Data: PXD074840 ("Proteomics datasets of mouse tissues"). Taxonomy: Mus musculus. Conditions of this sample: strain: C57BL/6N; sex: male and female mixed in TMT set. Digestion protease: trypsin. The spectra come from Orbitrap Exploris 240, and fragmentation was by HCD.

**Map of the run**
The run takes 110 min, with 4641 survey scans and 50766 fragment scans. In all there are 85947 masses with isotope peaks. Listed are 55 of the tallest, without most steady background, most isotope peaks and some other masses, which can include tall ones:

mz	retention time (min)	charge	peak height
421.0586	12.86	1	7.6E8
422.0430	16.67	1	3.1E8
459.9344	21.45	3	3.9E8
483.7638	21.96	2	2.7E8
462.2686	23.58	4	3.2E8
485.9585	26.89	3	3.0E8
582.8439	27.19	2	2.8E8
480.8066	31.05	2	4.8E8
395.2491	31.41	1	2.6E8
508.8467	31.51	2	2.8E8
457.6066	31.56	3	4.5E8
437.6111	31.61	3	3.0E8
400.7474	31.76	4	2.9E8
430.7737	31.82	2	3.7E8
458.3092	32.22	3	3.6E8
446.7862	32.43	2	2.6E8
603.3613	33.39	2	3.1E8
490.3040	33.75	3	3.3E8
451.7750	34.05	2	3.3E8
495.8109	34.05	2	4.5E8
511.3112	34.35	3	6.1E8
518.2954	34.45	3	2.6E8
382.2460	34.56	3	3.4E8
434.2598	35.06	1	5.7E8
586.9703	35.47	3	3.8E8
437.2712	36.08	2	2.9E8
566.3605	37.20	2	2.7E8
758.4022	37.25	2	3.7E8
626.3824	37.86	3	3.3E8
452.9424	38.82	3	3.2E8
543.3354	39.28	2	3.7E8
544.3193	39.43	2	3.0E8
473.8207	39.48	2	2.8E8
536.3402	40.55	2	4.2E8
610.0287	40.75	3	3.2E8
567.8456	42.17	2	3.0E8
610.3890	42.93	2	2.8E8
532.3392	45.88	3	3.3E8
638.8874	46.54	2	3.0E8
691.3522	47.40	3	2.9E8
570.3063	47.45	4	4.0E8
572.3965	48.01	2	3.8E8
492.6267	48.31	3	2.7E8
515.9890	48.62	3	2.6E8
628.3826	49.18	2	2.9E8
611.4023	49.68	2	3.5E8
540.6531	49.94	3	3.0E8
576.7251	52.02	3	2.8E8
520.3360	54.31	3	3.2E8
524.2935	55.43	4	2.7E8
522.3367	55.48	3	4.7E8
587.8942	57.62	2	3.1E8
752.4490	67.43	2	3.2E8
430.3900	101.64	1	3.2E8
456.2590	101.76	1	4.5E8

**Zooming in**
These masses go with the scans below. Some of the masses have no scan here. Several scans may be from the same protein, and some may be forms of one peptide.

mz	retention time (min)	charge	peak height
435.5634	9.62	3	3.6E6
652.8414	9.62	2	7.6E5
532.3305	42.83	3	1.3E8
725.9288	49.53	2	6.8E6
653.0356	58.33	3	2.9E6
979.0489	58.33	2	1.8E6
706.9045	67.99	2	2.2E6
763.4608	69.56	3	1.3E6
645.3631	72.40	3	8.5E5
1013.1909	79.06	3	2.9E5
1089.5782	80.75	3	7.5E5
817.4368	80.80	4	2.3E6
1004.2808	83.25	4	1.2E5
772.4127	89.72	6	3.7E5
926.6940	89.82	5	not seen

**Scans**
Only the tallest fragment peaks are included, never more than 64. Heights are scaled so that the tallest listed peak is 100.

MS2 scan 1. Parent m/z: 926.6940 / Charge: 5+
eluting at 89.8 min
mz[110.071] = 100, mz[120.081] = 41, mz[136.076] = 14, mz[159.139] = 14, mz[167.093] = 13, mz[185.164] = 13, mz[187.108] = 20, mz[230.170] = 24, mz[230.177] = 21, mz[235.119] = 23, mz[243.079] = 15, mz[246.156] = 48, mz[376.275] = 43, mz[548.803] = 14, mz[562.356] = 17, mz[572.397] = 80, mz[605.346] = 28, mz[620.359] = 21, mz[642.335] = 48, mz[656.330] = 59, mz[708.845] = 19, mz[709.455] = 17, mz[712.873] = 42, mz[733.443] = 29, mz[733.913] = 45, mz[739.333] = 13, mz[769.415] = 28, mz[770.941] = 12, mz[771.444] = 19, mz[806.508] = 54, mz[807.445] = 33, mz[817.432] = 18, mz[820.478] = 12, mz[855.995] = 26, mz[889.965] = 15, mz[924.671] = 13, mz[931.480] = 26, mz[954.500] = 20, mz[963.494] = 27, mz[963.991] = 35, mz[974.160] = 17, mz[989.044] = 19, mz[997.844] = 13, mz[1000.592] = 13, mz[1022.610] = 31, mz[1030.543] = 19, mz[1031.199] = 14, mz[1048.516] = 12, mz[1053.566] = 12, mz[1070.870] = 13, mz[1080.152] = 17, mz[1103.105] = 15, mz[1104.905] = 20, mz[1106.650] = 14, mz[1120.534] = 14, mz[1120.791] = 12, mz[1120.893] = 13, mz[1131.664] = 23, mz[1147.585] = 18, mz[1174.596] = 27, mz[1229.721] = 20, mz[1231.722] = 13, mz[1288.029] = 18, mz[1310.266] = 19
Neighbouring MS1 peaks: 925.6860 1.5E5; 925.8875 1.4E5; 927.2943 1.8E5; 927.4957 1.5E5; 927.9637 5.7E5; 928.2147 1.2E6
Peptide call: [TMT6plex]-IDDMLNVSGHLLSTAEVESALVEHEAVAEAAVVGHPHPVK[TMT6plex] (0.99)
From: Acetyl-coenzyme A synthetase, cytoplasmic (Acss2, Q9QXG4)
Identified fragments: 110.071 = imm(H); 187.108 = internal VS; 230.170 = whole tag; 235.119 = internal HP; 376.275 = y1; 572.397 = y3; 656.330 = b10++; 709.455 = y4; 712.873 = b11++; 769.415 = b12++; 770.941 = y13++; 771.444 = y13++ iso1; 806.508 = y5; 817.432 = b5; 820.478 = y14++; 855.995 = y15++; 889.965 = b15-H2O++; 931.480 = b6; 963.494 = b16++; 963.991 = b16++ iso1; 989.044 = y17++; 1000.592 = y7; 1030.543 = b7; 1053.566 = y18++; 1103.105 = y19++; 1120.893 = b30+++; 1147.585 = b20-H2O++; 1174.596 = b9

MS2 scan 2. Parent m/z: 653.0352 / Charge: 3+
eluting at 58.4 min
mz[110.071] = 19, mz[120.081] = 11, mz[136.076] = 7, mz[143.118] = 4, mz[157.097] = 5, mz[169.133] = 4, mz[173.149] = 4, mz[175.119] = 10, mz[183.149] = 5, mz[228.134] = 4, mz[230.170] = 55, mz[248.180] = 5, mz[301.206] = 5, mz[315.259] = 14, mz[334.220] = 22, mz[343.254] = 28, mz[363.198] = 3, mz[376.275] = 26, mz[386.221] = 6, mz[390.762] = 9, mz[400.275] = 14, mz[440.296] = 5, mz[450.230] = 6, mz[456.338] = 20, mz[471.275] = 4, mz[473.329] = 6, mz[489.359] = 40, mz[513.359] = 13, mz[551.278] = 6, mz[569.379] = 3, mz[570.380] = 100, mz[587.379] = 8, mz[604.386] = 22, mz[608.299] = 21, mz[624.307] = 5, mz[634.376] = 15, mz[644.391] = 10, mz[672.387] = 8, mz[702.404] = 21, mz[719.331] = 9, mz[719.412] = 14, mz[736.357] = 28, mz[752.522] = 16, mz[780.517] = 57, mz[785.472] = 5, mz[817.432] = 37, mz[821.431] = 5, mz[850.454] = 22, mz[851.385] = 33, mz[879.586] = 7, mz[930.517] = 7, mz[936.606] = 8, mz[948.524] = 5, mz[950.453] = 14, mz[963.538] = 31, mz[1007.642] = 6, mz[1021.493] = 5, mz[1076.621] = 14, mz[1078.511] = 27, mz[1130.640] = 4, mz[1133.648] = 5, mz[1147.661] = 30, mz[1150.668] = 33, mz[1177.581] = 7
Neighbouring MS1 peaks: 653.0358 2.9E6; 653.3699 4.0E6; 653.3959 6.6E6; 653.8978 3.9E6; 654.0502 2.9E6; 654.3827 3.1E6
Peptide call: [TMT6plex]-AVLGPLVGAVDQGTSSTR (0.99)
From: Glycerol kinase (Gk, Q64516)
Identified fragments: 175.119 = y1; 228.134 = internal VGA; 230.170 = whole tag; 301.206 = b1; 363.198 = y3; 400.275 = b2; 450.230 = y4; 513.359 = b3; 551.278 = y5; 570.380 = b4; 608.299 = y6; 719.331 = y7-NH3; 736.357 = y7; 752.522 = a6; 780.517 = b6; 851.385 = y8; 879.586 = b7; 936.606 = b8; 950.453 = y9; 1007.642 = b9; 1021.493 = y10; 1078.511 = y11; 1177.581 = y12
Likely co-fragmented peptide: [TMT6plex]-LLMDDLK[TMT6plex]/2 at m/z 653.40, with 376.275 = y1; 456.338 = b2; 489.359 = y2; 587.379 = b3; 604.386 = y3; 702.404 = b4; 719.412 = y4; 817.432 = b5; 850.454 = y5; 930.517 = b6; 963.538 = y6

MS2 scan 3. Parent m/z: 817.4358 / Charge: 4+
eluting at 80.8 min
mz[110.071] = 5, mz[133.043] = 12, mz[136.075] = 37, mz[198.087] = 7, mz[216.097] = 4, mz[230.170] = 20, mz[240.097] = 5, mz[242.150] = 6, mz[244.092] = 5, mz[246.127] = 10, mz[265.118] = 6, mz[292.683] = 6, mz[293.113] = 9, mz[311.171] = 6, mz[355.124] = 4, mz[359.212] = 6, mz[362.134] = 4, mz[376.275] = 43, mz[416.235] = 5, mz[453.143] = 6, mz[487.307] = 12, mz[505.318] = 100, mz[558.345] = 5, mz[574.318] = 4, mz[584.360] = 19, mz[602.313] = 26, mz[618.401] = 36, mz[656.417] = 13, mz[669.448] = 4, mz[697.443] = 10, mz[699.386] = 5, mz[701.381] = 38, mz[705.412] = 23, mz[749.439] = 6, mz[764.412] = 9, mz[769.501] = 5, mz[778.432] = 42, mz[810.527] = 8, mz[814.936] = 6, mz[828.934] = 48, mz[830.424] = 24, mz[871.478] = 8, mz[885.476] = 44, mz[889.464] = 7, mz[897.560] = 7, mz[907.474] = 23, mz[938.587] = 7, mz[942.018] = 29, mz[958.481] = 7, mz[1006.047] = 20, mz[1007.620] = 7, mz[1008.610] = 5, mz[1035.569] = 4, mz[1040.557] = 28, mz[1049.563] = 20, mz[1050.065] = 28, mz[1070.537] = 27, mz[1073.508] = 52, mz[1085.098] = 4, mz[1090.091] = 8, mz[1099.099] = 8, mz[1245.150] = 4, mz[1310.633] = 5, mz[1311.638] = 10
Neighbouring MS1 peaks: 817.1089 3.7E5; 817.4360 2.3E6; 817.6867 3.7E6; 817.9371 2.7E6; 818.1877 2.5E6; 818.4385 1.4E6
Peptide call: [TMT6plex]-EGWVEQDPK[TMT6plex]EILQSVYEC[Carbamidomethyl]IEK[TMT6plex] (0.99)
From: Glycerol kinase (Gk, Q64516)
Identified fragments: 133.043 = imm(C(cam)); 136.075 = imm(Y); 198.087 = internal QS-H2O; 216.097 = internal QS; 230.170 = whole tag; 242.150 = internal LQ; 244.092 = internal QD; 265.118 = internal YE-CO; 293.113 = internal YE; 359.212 = b1; 376.275 = y1; 416.235 = b2; 453.143 = internal YEC[Carbamidomethyl]; 487.307 = y2-H2O; 505.318 = y2; 574.318 = a3; 584.360 = internal PK[TMT6plex]E; 602.313 = b3; 618.401 = y3; 697.443 = internal PK[TMT6plex]EI; 699.386 = internal DPK[TMT6plex]E; 701.381 = b4; 764.412 = b9++; 778.432 = y4; 810.527 = internal PK[TMT6plex]EIL; 828.934 = b10++; 830.424 = b5; 885.476 = b11++; 889.464 = y5-H2O; 907.474 = y5; 938.587 = internal PK[TMT6plex]EILQ; 942.018 = b12++; 958.481 = b6; 1006.047 = b13++; 1040.557 = b14-H2O++; 1049.563 = b14++; 1050.065 = b14++ iso1; 1070.537 = y6; 1073.508 = b7; 1090.091 = b15-H2O++; 1099.099 = b15++; 1245.150 = b17++
Likely co-fragmented peptide: [TMT6plex]-ALLELQLEPEELYQTFQR/3 at m/z 817.11, with 656.417 = b4; 769.501 = b5; 897.560 = b6; 1310.633 = y10

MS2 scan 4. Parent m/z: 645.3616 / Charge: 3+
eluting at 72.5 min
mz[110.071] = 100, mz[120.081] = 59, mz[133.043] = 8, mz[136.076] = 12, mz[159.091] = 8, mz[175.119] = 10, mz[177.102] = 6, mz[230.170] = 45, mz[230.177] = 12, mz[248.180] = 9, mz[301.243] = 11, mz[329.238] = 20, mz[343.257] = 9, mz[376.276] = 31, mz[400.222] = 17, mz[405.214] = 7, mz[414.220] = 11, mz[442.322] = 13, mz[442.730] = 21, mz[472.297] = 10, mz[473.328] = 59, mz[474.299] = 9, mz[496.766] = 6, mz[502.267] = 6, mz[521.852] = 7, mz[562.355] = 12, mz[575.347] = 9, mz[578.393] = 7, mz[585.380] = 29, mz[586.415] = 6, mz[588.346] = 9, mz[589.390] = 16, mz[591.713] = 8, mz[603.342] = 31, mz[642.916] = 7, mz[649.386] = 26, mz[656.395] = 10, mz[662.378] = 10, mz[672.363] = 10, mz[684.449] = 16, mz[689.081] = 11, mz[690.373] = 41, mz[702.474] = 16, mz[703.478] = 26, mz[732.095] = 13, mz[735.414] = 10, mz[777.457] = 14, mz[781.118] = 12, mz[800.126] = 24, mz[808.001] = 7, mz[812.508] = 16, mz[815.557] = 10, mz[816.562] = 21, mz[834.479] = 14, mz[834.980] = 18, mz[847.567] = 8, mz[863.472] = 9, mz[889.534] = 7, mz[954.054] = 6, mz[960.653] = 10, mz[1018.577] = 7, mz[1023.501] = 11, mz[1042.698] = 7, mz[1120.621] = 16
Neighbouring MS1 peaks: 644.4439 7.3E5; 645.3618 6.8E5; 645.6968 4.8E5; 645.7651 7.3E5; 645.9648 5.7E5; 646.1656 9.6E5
Peptide call: [TMT6plex]-ELLVQVC[Carbamidomethyl]QFSNVLR (0.99)
From: Acetyl-coenzyme A synthetase, cytoplasmic (Acss2, Q9QXG4)
Identified fragments: 120.081 = imm(F); 133.043 = imm(C(cam)); 175.119 = y1; 230.170 = whole tag; 472.297 = b2; 585.380 = b3; 588.346 = y5; 684.449 = b4; 735.414 = y6; 812.508 = b5; 863.472 = y7; 1023.501 = y8
Likely co-fragmented peptide: [TMT6plex]-VLFLIPK[TMT6plex]/2 at m/z 644.44, with 376.276 = y1; 442.322 = b2; 473.328 = y2; 586.415 = y3; 589.390 = b3; 702.474 = b4; 815.557 = b5

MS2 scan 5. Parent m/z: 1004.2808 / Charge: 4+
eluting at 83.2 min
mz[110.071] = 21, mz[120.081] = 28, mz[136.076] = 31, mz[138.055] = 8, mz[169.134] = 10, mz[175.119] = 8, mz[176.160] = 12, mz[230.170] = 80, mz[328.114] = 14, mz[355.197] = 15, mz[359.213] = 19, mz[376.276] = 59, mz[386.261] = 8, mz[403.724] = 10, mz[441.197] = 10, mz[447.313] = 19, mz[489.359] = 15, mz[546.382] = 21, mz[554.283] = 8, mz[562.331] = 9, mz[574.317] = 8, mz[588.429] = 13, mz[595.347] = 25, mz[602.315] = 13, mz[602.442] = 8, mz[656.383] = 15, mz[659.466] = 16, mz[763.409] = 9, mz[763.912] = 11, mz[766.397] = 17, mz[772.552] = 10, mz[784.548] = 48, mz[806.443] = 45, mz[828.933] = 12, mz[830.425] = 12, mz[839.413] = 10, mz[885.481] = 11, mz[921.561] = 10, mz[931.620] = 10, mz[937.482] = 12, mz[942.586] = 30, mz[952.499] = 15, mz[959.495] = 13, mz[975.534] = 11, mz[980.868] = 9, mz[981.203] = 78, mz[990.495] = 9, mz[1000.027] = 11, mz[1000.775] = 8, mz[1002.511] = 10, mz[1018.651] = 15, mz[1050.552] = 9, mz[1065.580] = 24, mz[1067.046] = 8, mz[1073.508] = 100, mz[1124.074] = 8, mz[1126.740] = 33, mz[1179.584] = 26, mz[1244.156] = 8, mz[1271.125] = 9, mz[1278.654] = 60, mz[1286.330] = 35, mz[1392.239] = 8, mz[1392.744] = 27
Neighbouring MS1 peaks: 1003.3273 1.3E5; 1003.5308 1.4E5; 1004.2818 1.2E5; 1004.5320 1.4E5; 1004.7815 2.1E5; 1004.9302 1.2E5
Compared with scan 3, this peptide measures about 747.38 Da heavier. The peaks in common include that scan's b1, b3, b5, b7, b10++, b11++ and y1.
Peptide call: [TMT6plex]-EGWVEQDPK[TMT6plex]EILQSVYEC[Carbamidomethyl]IEK[TMT6plex]TC[Carbamidomethyl]EK[TMT6plex] (0.99)
From: Glycerol kinase (Gk, Q64516)
Identified fragments: 136.076 = imm(Y); 230.170 = whole tag; 359.213 = b1; 376.276 = y1; 562.331 = y5++; 574.317 = a3; 602.315 = b3; 763.409 = y8++; 763.912 = y8++ iso1; 766.397 = y4; 828.933 = b10++; 830.425 = b5; 885.481 = b11++; 981.203 = y18+++; 1000.027 = prec-NH3++++; 1002.511 = y12++; 1073.508 = b7; 1244.156 = y16++

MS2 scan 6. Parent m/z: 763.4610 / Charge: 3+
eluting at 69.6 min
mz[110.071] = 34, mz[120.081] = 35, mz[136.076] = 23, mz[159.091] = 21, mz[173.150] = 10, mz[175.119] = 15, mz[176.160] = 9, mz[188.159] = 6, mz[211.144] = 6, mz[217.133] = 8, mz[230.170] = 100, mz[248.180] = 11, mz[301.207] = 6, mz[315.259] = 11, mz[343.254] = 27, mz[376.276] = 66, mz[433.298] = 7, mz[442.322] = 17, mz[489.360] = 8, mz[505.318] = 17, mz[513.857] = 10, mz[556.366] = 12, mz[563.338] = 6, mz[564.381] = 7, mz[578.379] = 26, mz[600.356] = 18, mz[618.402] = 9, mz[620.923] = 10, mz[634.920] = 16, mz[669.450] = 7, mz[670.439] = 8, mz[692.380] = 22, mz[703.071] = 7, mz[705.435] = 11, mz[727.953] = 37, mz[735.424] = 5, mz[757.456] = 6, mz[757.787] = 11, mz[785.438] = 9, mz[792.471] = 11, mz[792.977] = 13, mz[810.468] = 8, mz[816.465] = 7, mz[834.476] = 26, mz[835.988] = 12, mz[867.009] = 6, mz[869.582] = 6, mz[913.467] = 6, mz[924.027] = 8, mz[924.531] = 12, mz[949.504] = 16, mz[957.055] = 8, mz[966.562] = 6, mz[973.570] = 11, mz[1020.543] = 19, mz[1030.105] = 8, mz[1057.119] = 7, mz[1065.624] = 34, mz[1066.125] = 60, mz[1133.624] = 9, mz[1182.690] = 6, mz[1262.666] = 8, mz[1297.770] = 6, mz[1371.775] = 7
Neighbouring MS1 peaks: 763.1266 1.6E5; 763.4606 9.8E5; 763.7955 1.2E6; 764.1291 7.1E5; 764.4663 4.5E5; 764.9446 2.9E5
Peptide call: [TMT6plex]-LVNLK[TMT6plex]ELADESLEK[TMT6plex] (0.99)
From: Acetyl-coenzyme A synthetase, cytoplasmic (Acss2, Q9QXG4)
Identified fragments: 230.170 = whole tag; 315.259 = a1; 343.254 = b1; 376.276 = y1; 442.322 = b2; 505.318 = y2; 513.857 = b5++; 556.366 = b3; 578.379 = b6++; 618.402 = y3; 634.920 = b7++; 669.450 = b4; 670.439 = b8++; 705.435 = y4; 727.953 = b9++; 757.456 = prec-H2O+++; 757.787 = prec-NH3+++; 792.471 = b10++; 792.977 = b10++ iso1; 810.468 = y10++; 816.465 = y5-H2O; 834.476 = y5; 835.988 = b11++; 867.009 = y11++; 924.027 = y12++; 924.531 = y12++ iso1; 949.504 = y6; 957.055 = b13++; 973.570 = y13++; 1020.543 = y7; 1133.624 = y8; 1262.666 = y9

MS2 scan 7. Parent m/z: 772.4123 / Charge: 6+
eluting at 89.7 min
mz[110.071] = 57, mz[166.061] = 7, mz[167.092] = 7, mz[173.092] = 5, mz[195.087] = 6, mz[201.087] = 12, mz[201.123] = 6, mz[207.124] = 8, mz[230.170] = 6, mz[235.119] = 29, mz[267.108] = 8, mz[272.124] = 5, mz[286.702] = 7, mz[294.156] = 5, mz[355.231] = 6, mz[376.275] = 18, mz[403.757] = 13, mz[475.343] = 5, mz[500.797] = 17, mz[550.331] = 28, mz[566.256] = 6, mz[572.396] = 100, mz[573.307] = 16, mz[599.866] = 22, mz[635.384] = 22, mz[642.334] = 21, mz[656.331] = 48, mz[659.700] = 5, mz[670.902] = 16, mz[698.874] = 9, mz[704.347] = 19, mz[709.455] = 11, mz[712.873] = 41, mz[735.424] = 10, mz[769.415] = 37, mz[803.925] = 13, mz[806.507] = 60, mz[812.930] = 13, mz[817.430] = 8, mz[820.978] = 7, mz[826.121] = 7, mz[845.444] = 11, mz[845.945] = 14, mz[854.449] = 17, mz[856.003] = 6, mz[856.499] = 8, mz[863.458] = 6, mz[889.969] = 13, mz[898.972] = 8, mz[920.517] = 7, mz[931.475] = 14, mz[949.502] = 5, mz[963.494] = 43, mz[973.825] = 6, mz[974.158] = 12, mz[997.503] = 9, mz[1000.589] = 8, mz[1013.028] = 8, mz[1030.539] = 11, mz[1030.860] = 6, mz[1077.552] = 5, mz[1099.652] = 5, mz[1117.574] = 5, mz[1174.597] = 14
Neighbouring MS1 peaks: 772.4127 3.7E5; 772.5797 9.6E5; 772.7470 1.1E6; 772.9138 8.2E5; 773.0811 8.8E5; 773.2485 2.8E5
Same neutral mass as scan 1, at another charge and at about the same time. Shared peaks include scan 1's b11++, b12++, b16++, y1, y3, y4, y5 and y7.
Peptide call: [TMT6plex]-IDDMLNVSGHLLSTAEVESALVEHEAVAEAAVVGHPHPVK[TMT6plex] (0.99)
From: Acetyl-coenzyme A synthetase, cytoplasmic (Acss2, Q9QXG4)
Identified fragments: 110.071 = imm(H); 167.092 = internal GH-CO; 173.092 = internal TA; 195.087 = internal GH; 201.087 = internal AE; 201.123 = internal LS; 207.124 = internal HP-CO; 230.170 = whole tag; 235.119 = internal HP; 267.108 = internal EH; 272.124 = internal AEA; 286.702 = y3++; 294.156 = internal VGH; 355.231 = y4++; 376.275 = y1; 403.757 = y5++; 475.343 = y2; 500.797 = y7++; 550.331 = y8++; 572.396 = y3; 573.307 = b3; 599.866 = y9++; 635.384 = y10++; 656.331 = b10++; 659.700 = y17+++; 670.902 = y11++; 704.347 = b4; 709.455 = y4; 712.873 = b11++; 735.424 = y12++; 769.415 = b12++; 803.925 = b13-H2O++; 806.507 = y5; 812.930 = b13++; 817.430 = b5; 826.121 = y22+++; 854.449 = b14-H2O++; 863.458 = b14++; 889.969 = b15-H2O++; 898.972 = b15++; 920.517 = y16++; 931.475 = b6; 963.494 = b16++; 973.825 = b25+++; 974.158 = b25+++ iso1; 997.503 = b26+++; 1000.589 = y7; 1013.028 = b17++; 1030.539 = b7; 1077.552 = b18++; 1099.652 = y8; 1117.574 = b8; 1174.597 = b9

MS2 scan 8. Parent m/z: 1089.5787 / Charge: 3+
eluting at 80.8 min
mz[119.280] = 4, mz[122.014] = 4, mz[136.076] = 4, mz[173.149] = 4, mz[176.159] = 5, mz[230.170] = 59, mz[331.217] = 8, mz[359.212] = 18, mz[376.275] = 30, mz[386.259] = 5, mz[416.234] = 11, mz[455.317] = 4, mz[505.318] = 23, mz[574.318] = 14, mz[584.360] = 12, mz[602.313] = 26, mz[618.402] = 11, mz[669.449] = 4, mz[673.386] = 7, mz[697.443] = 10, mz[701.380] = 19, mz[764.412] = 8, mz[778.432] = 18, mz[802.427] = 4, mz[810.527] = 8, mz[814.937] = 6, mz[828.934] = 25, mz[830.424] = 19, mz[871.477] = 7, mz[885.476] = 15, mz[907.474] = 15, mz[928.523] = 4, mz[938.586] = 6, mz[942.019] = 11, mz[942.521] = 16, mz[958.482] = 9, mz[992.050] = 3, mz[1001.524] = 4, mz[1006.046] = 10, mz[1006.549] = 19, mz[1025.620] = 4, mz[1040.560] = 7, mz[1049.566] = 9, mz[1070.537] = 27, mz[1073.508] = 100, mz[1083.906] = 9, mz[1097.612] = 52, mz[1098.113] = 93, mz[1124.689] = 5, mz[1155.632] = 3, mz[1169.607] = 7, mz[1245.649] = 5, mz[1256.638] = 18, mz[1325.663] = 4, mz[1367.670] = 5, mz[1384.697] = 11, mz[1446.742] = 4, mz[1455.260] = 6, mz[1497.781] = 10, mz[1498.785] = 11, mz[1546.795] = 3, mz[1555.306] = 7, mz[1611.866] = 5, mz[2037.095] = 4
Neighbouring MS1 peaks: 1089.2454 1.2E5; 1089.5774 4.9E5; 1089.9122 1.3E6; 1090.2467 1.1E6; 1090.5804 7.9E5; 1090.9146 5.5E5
The same neutral mass as scan 3, at another charge and at about the same time. The peaks in common include scan 3's b13++, b14++, y1, y2, y3, y4, y5 and y6.
Peptide call: [TMT6plex]-EGWVEQDPK[TMT6plex]EILQSVYEC[Carbamidomethyl]IEK[TMT6plex] (0.99)
From: Glycerol kinase (Gk, Q64516)
Identified fragments: 136.076 = imm(Y); 230.170 = whole tag; 331.217 = a1; 359.212 = b1; 376.275 = y1; 416.234 = b2; 455.317 = internal PK[TMT6plex]; 505.318 = y2; 574.318 = a3; 584.360 = internal PK[TMT6plex]E; 602.313 = b3; 618.402 = y3; 673.386 = a4; 697.443 = internal PK[TMT6plex]EI; 701.380 = b4; 764.412 = b9++; 778.432 = y4; 802.427 = a5; 810.527 = internal PK[TMT6plex]EIL; 828.934 = b10++; 830.424 = b5; 885.476 = b11++; 907.474 = y5; 938.586 = internal PK[TMT6plex]EILQ; 942.019 = b12++; 942.521 = b12++ iso1; 958.482 = b6; 1006.046 = b13++; 1006.549 = b13++ iso1; 1040.560 = b14-H2O++; 1049.566 = b14++; 1070.537 = y6; 1073.508 = b7; 1083.906 = prec-NH3+++; 1097.612 = y14++; 1098.113 = y14++ iso1; 1169.607 = y7; 1256.638 = y8; 1367.670 = y9-NH3; 1384.697 = y9; 1497.781 = y10; 1498.785 = y10 iso1

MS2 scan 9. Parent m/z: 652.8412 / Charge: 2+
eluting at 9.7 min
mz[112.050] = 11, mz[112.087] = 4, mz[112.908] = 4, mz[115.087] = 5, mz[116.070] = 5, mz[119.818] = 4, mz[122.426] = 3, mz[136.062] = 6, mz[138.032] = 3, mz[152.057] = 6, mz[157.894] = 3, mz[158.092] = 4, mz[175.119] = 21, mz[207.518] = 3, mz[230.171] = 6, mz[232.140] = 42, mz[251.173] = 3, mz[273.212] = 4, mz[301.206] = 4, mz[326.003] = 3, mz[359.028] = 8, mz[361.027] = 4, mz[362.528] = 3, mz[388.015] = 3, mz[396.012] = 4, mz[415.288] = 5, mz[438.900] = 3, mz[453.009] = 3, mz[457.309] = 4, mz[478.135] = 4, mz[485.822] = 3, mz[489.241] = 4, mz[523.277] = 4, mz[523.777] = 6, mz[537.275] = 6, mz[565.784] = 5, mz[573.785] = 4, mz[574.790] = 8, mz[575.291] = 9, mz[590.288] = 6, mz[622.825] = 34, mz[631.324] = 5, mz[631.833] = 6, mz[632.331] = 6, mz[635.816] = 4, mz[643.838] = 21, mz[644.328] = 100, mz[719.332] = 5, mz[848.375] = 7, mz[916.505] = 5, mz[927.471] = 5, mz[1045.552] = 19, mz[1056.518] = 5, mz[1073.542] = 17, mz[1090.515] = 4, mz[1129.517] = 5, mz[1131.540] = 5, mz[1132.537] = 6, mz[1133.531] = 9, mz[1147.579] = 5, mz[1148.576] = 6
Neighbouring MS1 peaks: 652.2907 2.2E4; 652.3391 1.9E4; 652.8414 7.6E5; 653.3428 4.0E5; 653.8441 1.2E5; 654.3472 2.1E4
Peptide call: [TMT6plex]-AREETGAEGR (0.99)
From: Acetyl-coenzyme A synthetase, cytoplasmic (Acss2, Q9QXG4)
Identified fragments: 112.087 = imm(R-NH3); 158.092 = y1-NH3; 175.119 = y1; 230.171 = whole tag; 232.140 = y2; 273.212 = a1; 301.206 = b1; 457.309 = b2; 489.241 = y5; 537.275 = b8++; 565.784 = b9++; 590.288 = y6; 643.838 = prec-H2O++; 644.328 = prec-NH3++; 719.332 = y7; 848.375 = y8; 927.471 = b7-NH3; 1045.552 = a8; 1056.518 = b8-NH3; 1073.542 = b8

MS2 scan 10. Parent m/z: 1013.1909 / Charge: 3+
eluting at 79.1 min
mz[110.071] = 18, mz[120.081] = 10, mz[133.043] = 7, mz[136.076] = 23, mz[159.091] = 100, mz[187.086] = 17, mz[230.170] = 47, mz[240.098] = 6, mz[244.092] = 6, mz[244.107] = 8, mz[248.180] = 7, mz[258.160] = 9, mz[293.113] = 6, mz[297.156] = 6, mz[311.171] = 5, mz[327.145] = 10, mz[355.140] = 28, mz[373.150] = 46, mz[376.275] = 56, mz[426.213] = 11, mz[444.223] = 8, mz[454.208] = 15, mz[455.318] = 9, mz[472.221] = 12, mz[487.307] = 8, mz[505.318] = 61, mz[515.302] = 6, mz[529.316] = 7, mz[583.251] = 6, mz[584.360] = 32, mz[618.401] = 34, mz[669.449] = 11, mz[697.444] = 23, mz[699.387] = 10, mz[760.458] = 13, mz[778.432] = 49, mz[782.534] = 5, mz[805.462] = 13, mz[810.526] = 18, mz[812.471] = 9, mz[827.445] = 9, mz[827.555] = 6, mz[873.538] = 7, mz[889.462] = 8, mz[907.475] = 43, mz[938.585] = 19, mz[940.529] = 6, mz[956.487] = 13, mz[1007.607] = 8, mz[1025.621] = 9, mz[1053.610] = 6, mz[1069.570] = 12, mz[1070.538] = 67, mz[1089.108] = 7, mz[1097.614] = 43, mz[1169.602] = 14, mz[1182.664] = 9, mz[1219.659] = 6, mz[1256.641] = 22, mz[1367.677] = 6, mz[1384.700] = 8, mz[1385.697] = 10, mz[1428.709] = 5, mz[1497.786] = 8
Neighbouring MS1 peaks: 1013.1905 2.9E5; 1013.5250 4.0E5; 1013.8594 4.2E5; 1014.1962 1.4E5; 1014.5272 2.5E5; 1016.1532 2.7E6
Relative to scan 3, this peptide measures about 229.16 Da lighter. The peaks in common include that scan's y1, y2, y3, y4, y5 and y6. Shifted by that mass, divided by the ion's charge: scan 3's b3 to 373.150, b4 to 472.221, b12++ to 827.445.
Peptide call: EGWVEQDPK[TMT6plex]EILQSVYEC[Carbamidomethyl]IEK[TMT6plex] (0.99)
From: Glycerol kinase (Gk, Q64516)
Identified fragments: 133.043 = imm(C(cam)); 136.076 = imm(Y); 159.091 = imm(W); 230.170 = whole tag; 244.092 = internal QD; 244.107 = internal GW; 293.113 = internal YE; 355.140 = b3-H2O; 373.150 = b3; 376.275 = y1; 444.223 = a4; 454.208 = b4-H2O; 455.318 = internal PK[TMT6plex]; 472.221 = b4; 487.307 = y2-H2O; 505.318 = y2; 583.251 = b5-H2O; 584.360 = internal PK[TMT6plex]E; 618.401 = y3; 697.444 = internal PK[TMT6plex]EI; 699.387 = internal DPK[TMT6plex]E; 778.432 = y4; 810.526 = internal PK[TMT6plex]EIL; 827.445 = b12++; 889.462 = y5-H2O; 907.475 = y5; 938.585 = internal PK[TMT6plex]EILQ; 1070.538 = y6; 1089.108 = y14-NH3++; 1097.614 = y14++; 1169.602 = y7; 1256.641 = y8; 1367.677 = y9-NH3; 1384.700 = y9; 1385.697 = y9 iso1; 1497.786 = y10

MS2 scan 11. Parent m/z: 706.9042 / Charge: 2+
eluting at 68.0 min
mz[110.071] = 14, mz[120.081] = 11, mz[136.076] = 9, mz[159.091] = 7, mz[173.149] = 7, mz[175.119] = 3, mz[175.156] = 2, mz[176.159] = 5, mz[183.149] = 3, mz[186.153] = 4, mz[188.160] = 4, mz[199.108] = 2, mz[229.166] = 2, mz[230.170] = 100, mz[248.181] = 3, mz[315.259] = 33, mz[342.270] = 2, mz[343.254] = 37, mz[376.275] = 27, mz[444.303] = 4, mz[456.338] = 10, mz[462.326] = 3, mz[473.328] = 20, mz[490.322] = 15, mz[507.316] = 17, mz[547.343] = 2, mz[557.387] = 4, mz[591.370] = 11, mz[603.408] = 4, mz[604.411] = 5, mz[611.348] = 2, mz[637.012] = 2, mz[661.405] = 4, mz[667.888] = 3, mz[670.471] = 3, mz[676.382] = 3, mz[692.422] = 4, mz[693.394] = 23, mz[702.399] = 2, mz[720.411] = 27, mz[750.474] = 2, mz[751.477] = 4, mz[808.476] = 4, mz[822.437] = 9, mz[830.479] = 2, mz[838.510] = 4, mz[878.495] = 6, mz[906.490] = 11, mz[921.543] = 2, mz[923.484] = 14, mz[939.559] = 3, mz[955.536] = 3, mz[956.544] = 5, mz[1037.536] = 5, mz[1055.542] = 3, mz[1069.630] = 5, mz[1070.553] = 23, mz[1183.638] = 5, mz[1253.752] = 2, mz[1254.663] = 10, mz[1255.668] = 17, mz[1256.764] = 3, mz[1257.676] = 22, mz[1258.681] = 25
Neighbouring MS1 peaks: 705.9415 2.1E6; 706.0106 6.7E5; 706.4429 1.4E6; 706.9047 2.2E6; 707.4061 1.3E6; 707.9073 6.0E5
Peptide call: [TMT6plex]-IFTEWMK[TMT6plex] (0.99)
From: Acetyl-coenzyme A synthetase, cytoplasmic (Acss2, Q9QXG4)
Identified fragments: 120.081 = imm(F); 159.091 = imm(W); 230.170 = whole tag; 315.259 = a1; 343.254 = b1; 376.275 = y1; 462.326 = a2; 490.322 = b2; 507.316 = y2; 591.370 = b3; 692.422 = a4; 693.394 = y3; 702.399 = b4-H2O; 720.411 = b4; 822.437 = y4; 878.495 = a5; 906.490 = b5; 923.484 = y5; 1037.536 = b6; 1070.553 = y6
Likely co-fragmented peptide: [TMT6plex]-ILFFSTPK[TMT6plex]/2 at m/z 705.94, with 456.338 = b2; 473.328 = y2; 603.408 = b3; 661.405 = y4; 750.474 = b4; 808.476 = y5

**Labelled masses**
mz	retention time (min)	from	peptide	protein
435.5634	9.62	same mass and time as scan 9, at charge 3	[TMT6plex]-AREETGAEGR	Acss2
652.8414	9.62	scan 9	[TMT6plex]-AREETGAEGR	Acss2
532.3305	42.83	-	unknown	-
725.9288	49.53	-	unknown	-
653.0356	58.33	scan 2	[TMT6plex]-AVLGPLVGAVDQGTSSTR	Gk
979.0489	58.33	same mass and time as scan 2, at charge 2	[TMT6plex]-AVLGPLVGAVDQGTSSTR	Gk
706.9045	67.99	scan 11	[TMT6plex]-IFTEWMK[TMT6plex]	Acss2
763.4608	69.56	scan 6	[TMT6plex]-LVNLK[TMT6plex]ELADESLEK[TMT6plex]	Acss2
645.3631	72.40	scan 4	[TMT6plex]-ELLVQVC[Carbamidomethyl]QFSNVLR	Acss2
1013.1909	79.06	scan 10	EGWVEQDPK[TMT6plex]EILQSVYEC[Carbamidomethyl]IEK[TMT6plex]	Gk
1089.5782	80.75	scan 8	[TMT6plex]-EGWVEQDPK[TMT6plex]EILQSVYEC[Carbamidomethyl]IEK[TMT6plex]	Gk
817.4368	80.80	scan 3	[TMT6plex]-EGWVEQDPK[TMT6plex]EILQSVYEC[Carbamidomethyl]IEK[TMT6plex]	Gk
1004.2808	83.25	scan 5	[TMT6plex]-EGWVEQDPK[TMT6plex]EILQSVYEC[Carbamidomethyl]IEK[TMT6plex]TC[Carbamidomethyl]EK[TMT6plex]	Gk
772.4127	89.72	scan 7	[TMT6plex]-IDDMLNVSGHLLSTAEVESALVEHEAVAEAAVVGHPHPVK[TMT6plex]	Acss2
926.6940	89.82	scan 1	[TMT6plex]-IDDMLNVSGHLLSTAEVESALVEHEAVAEAAVVGHPHPVK[TMT6plex]	Acss2

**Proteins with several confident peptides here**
- Scans 1, 4, 6, 7, 9 and 11: 5 peptides of Acetyl-coenzyme A synthetase, cytoplasmic (Acss2, Q9QXG4). These scans cover residues 16-25, 91-97, 140-153, 223-236 and 568-607 of its 701 residues.
- Scans 2, 3, 5, 8 and 10: 3 peptides of Glycerol kinase (Gk, Q64516). These scans cover residues 7-24 and 50-74 of its 559 residues.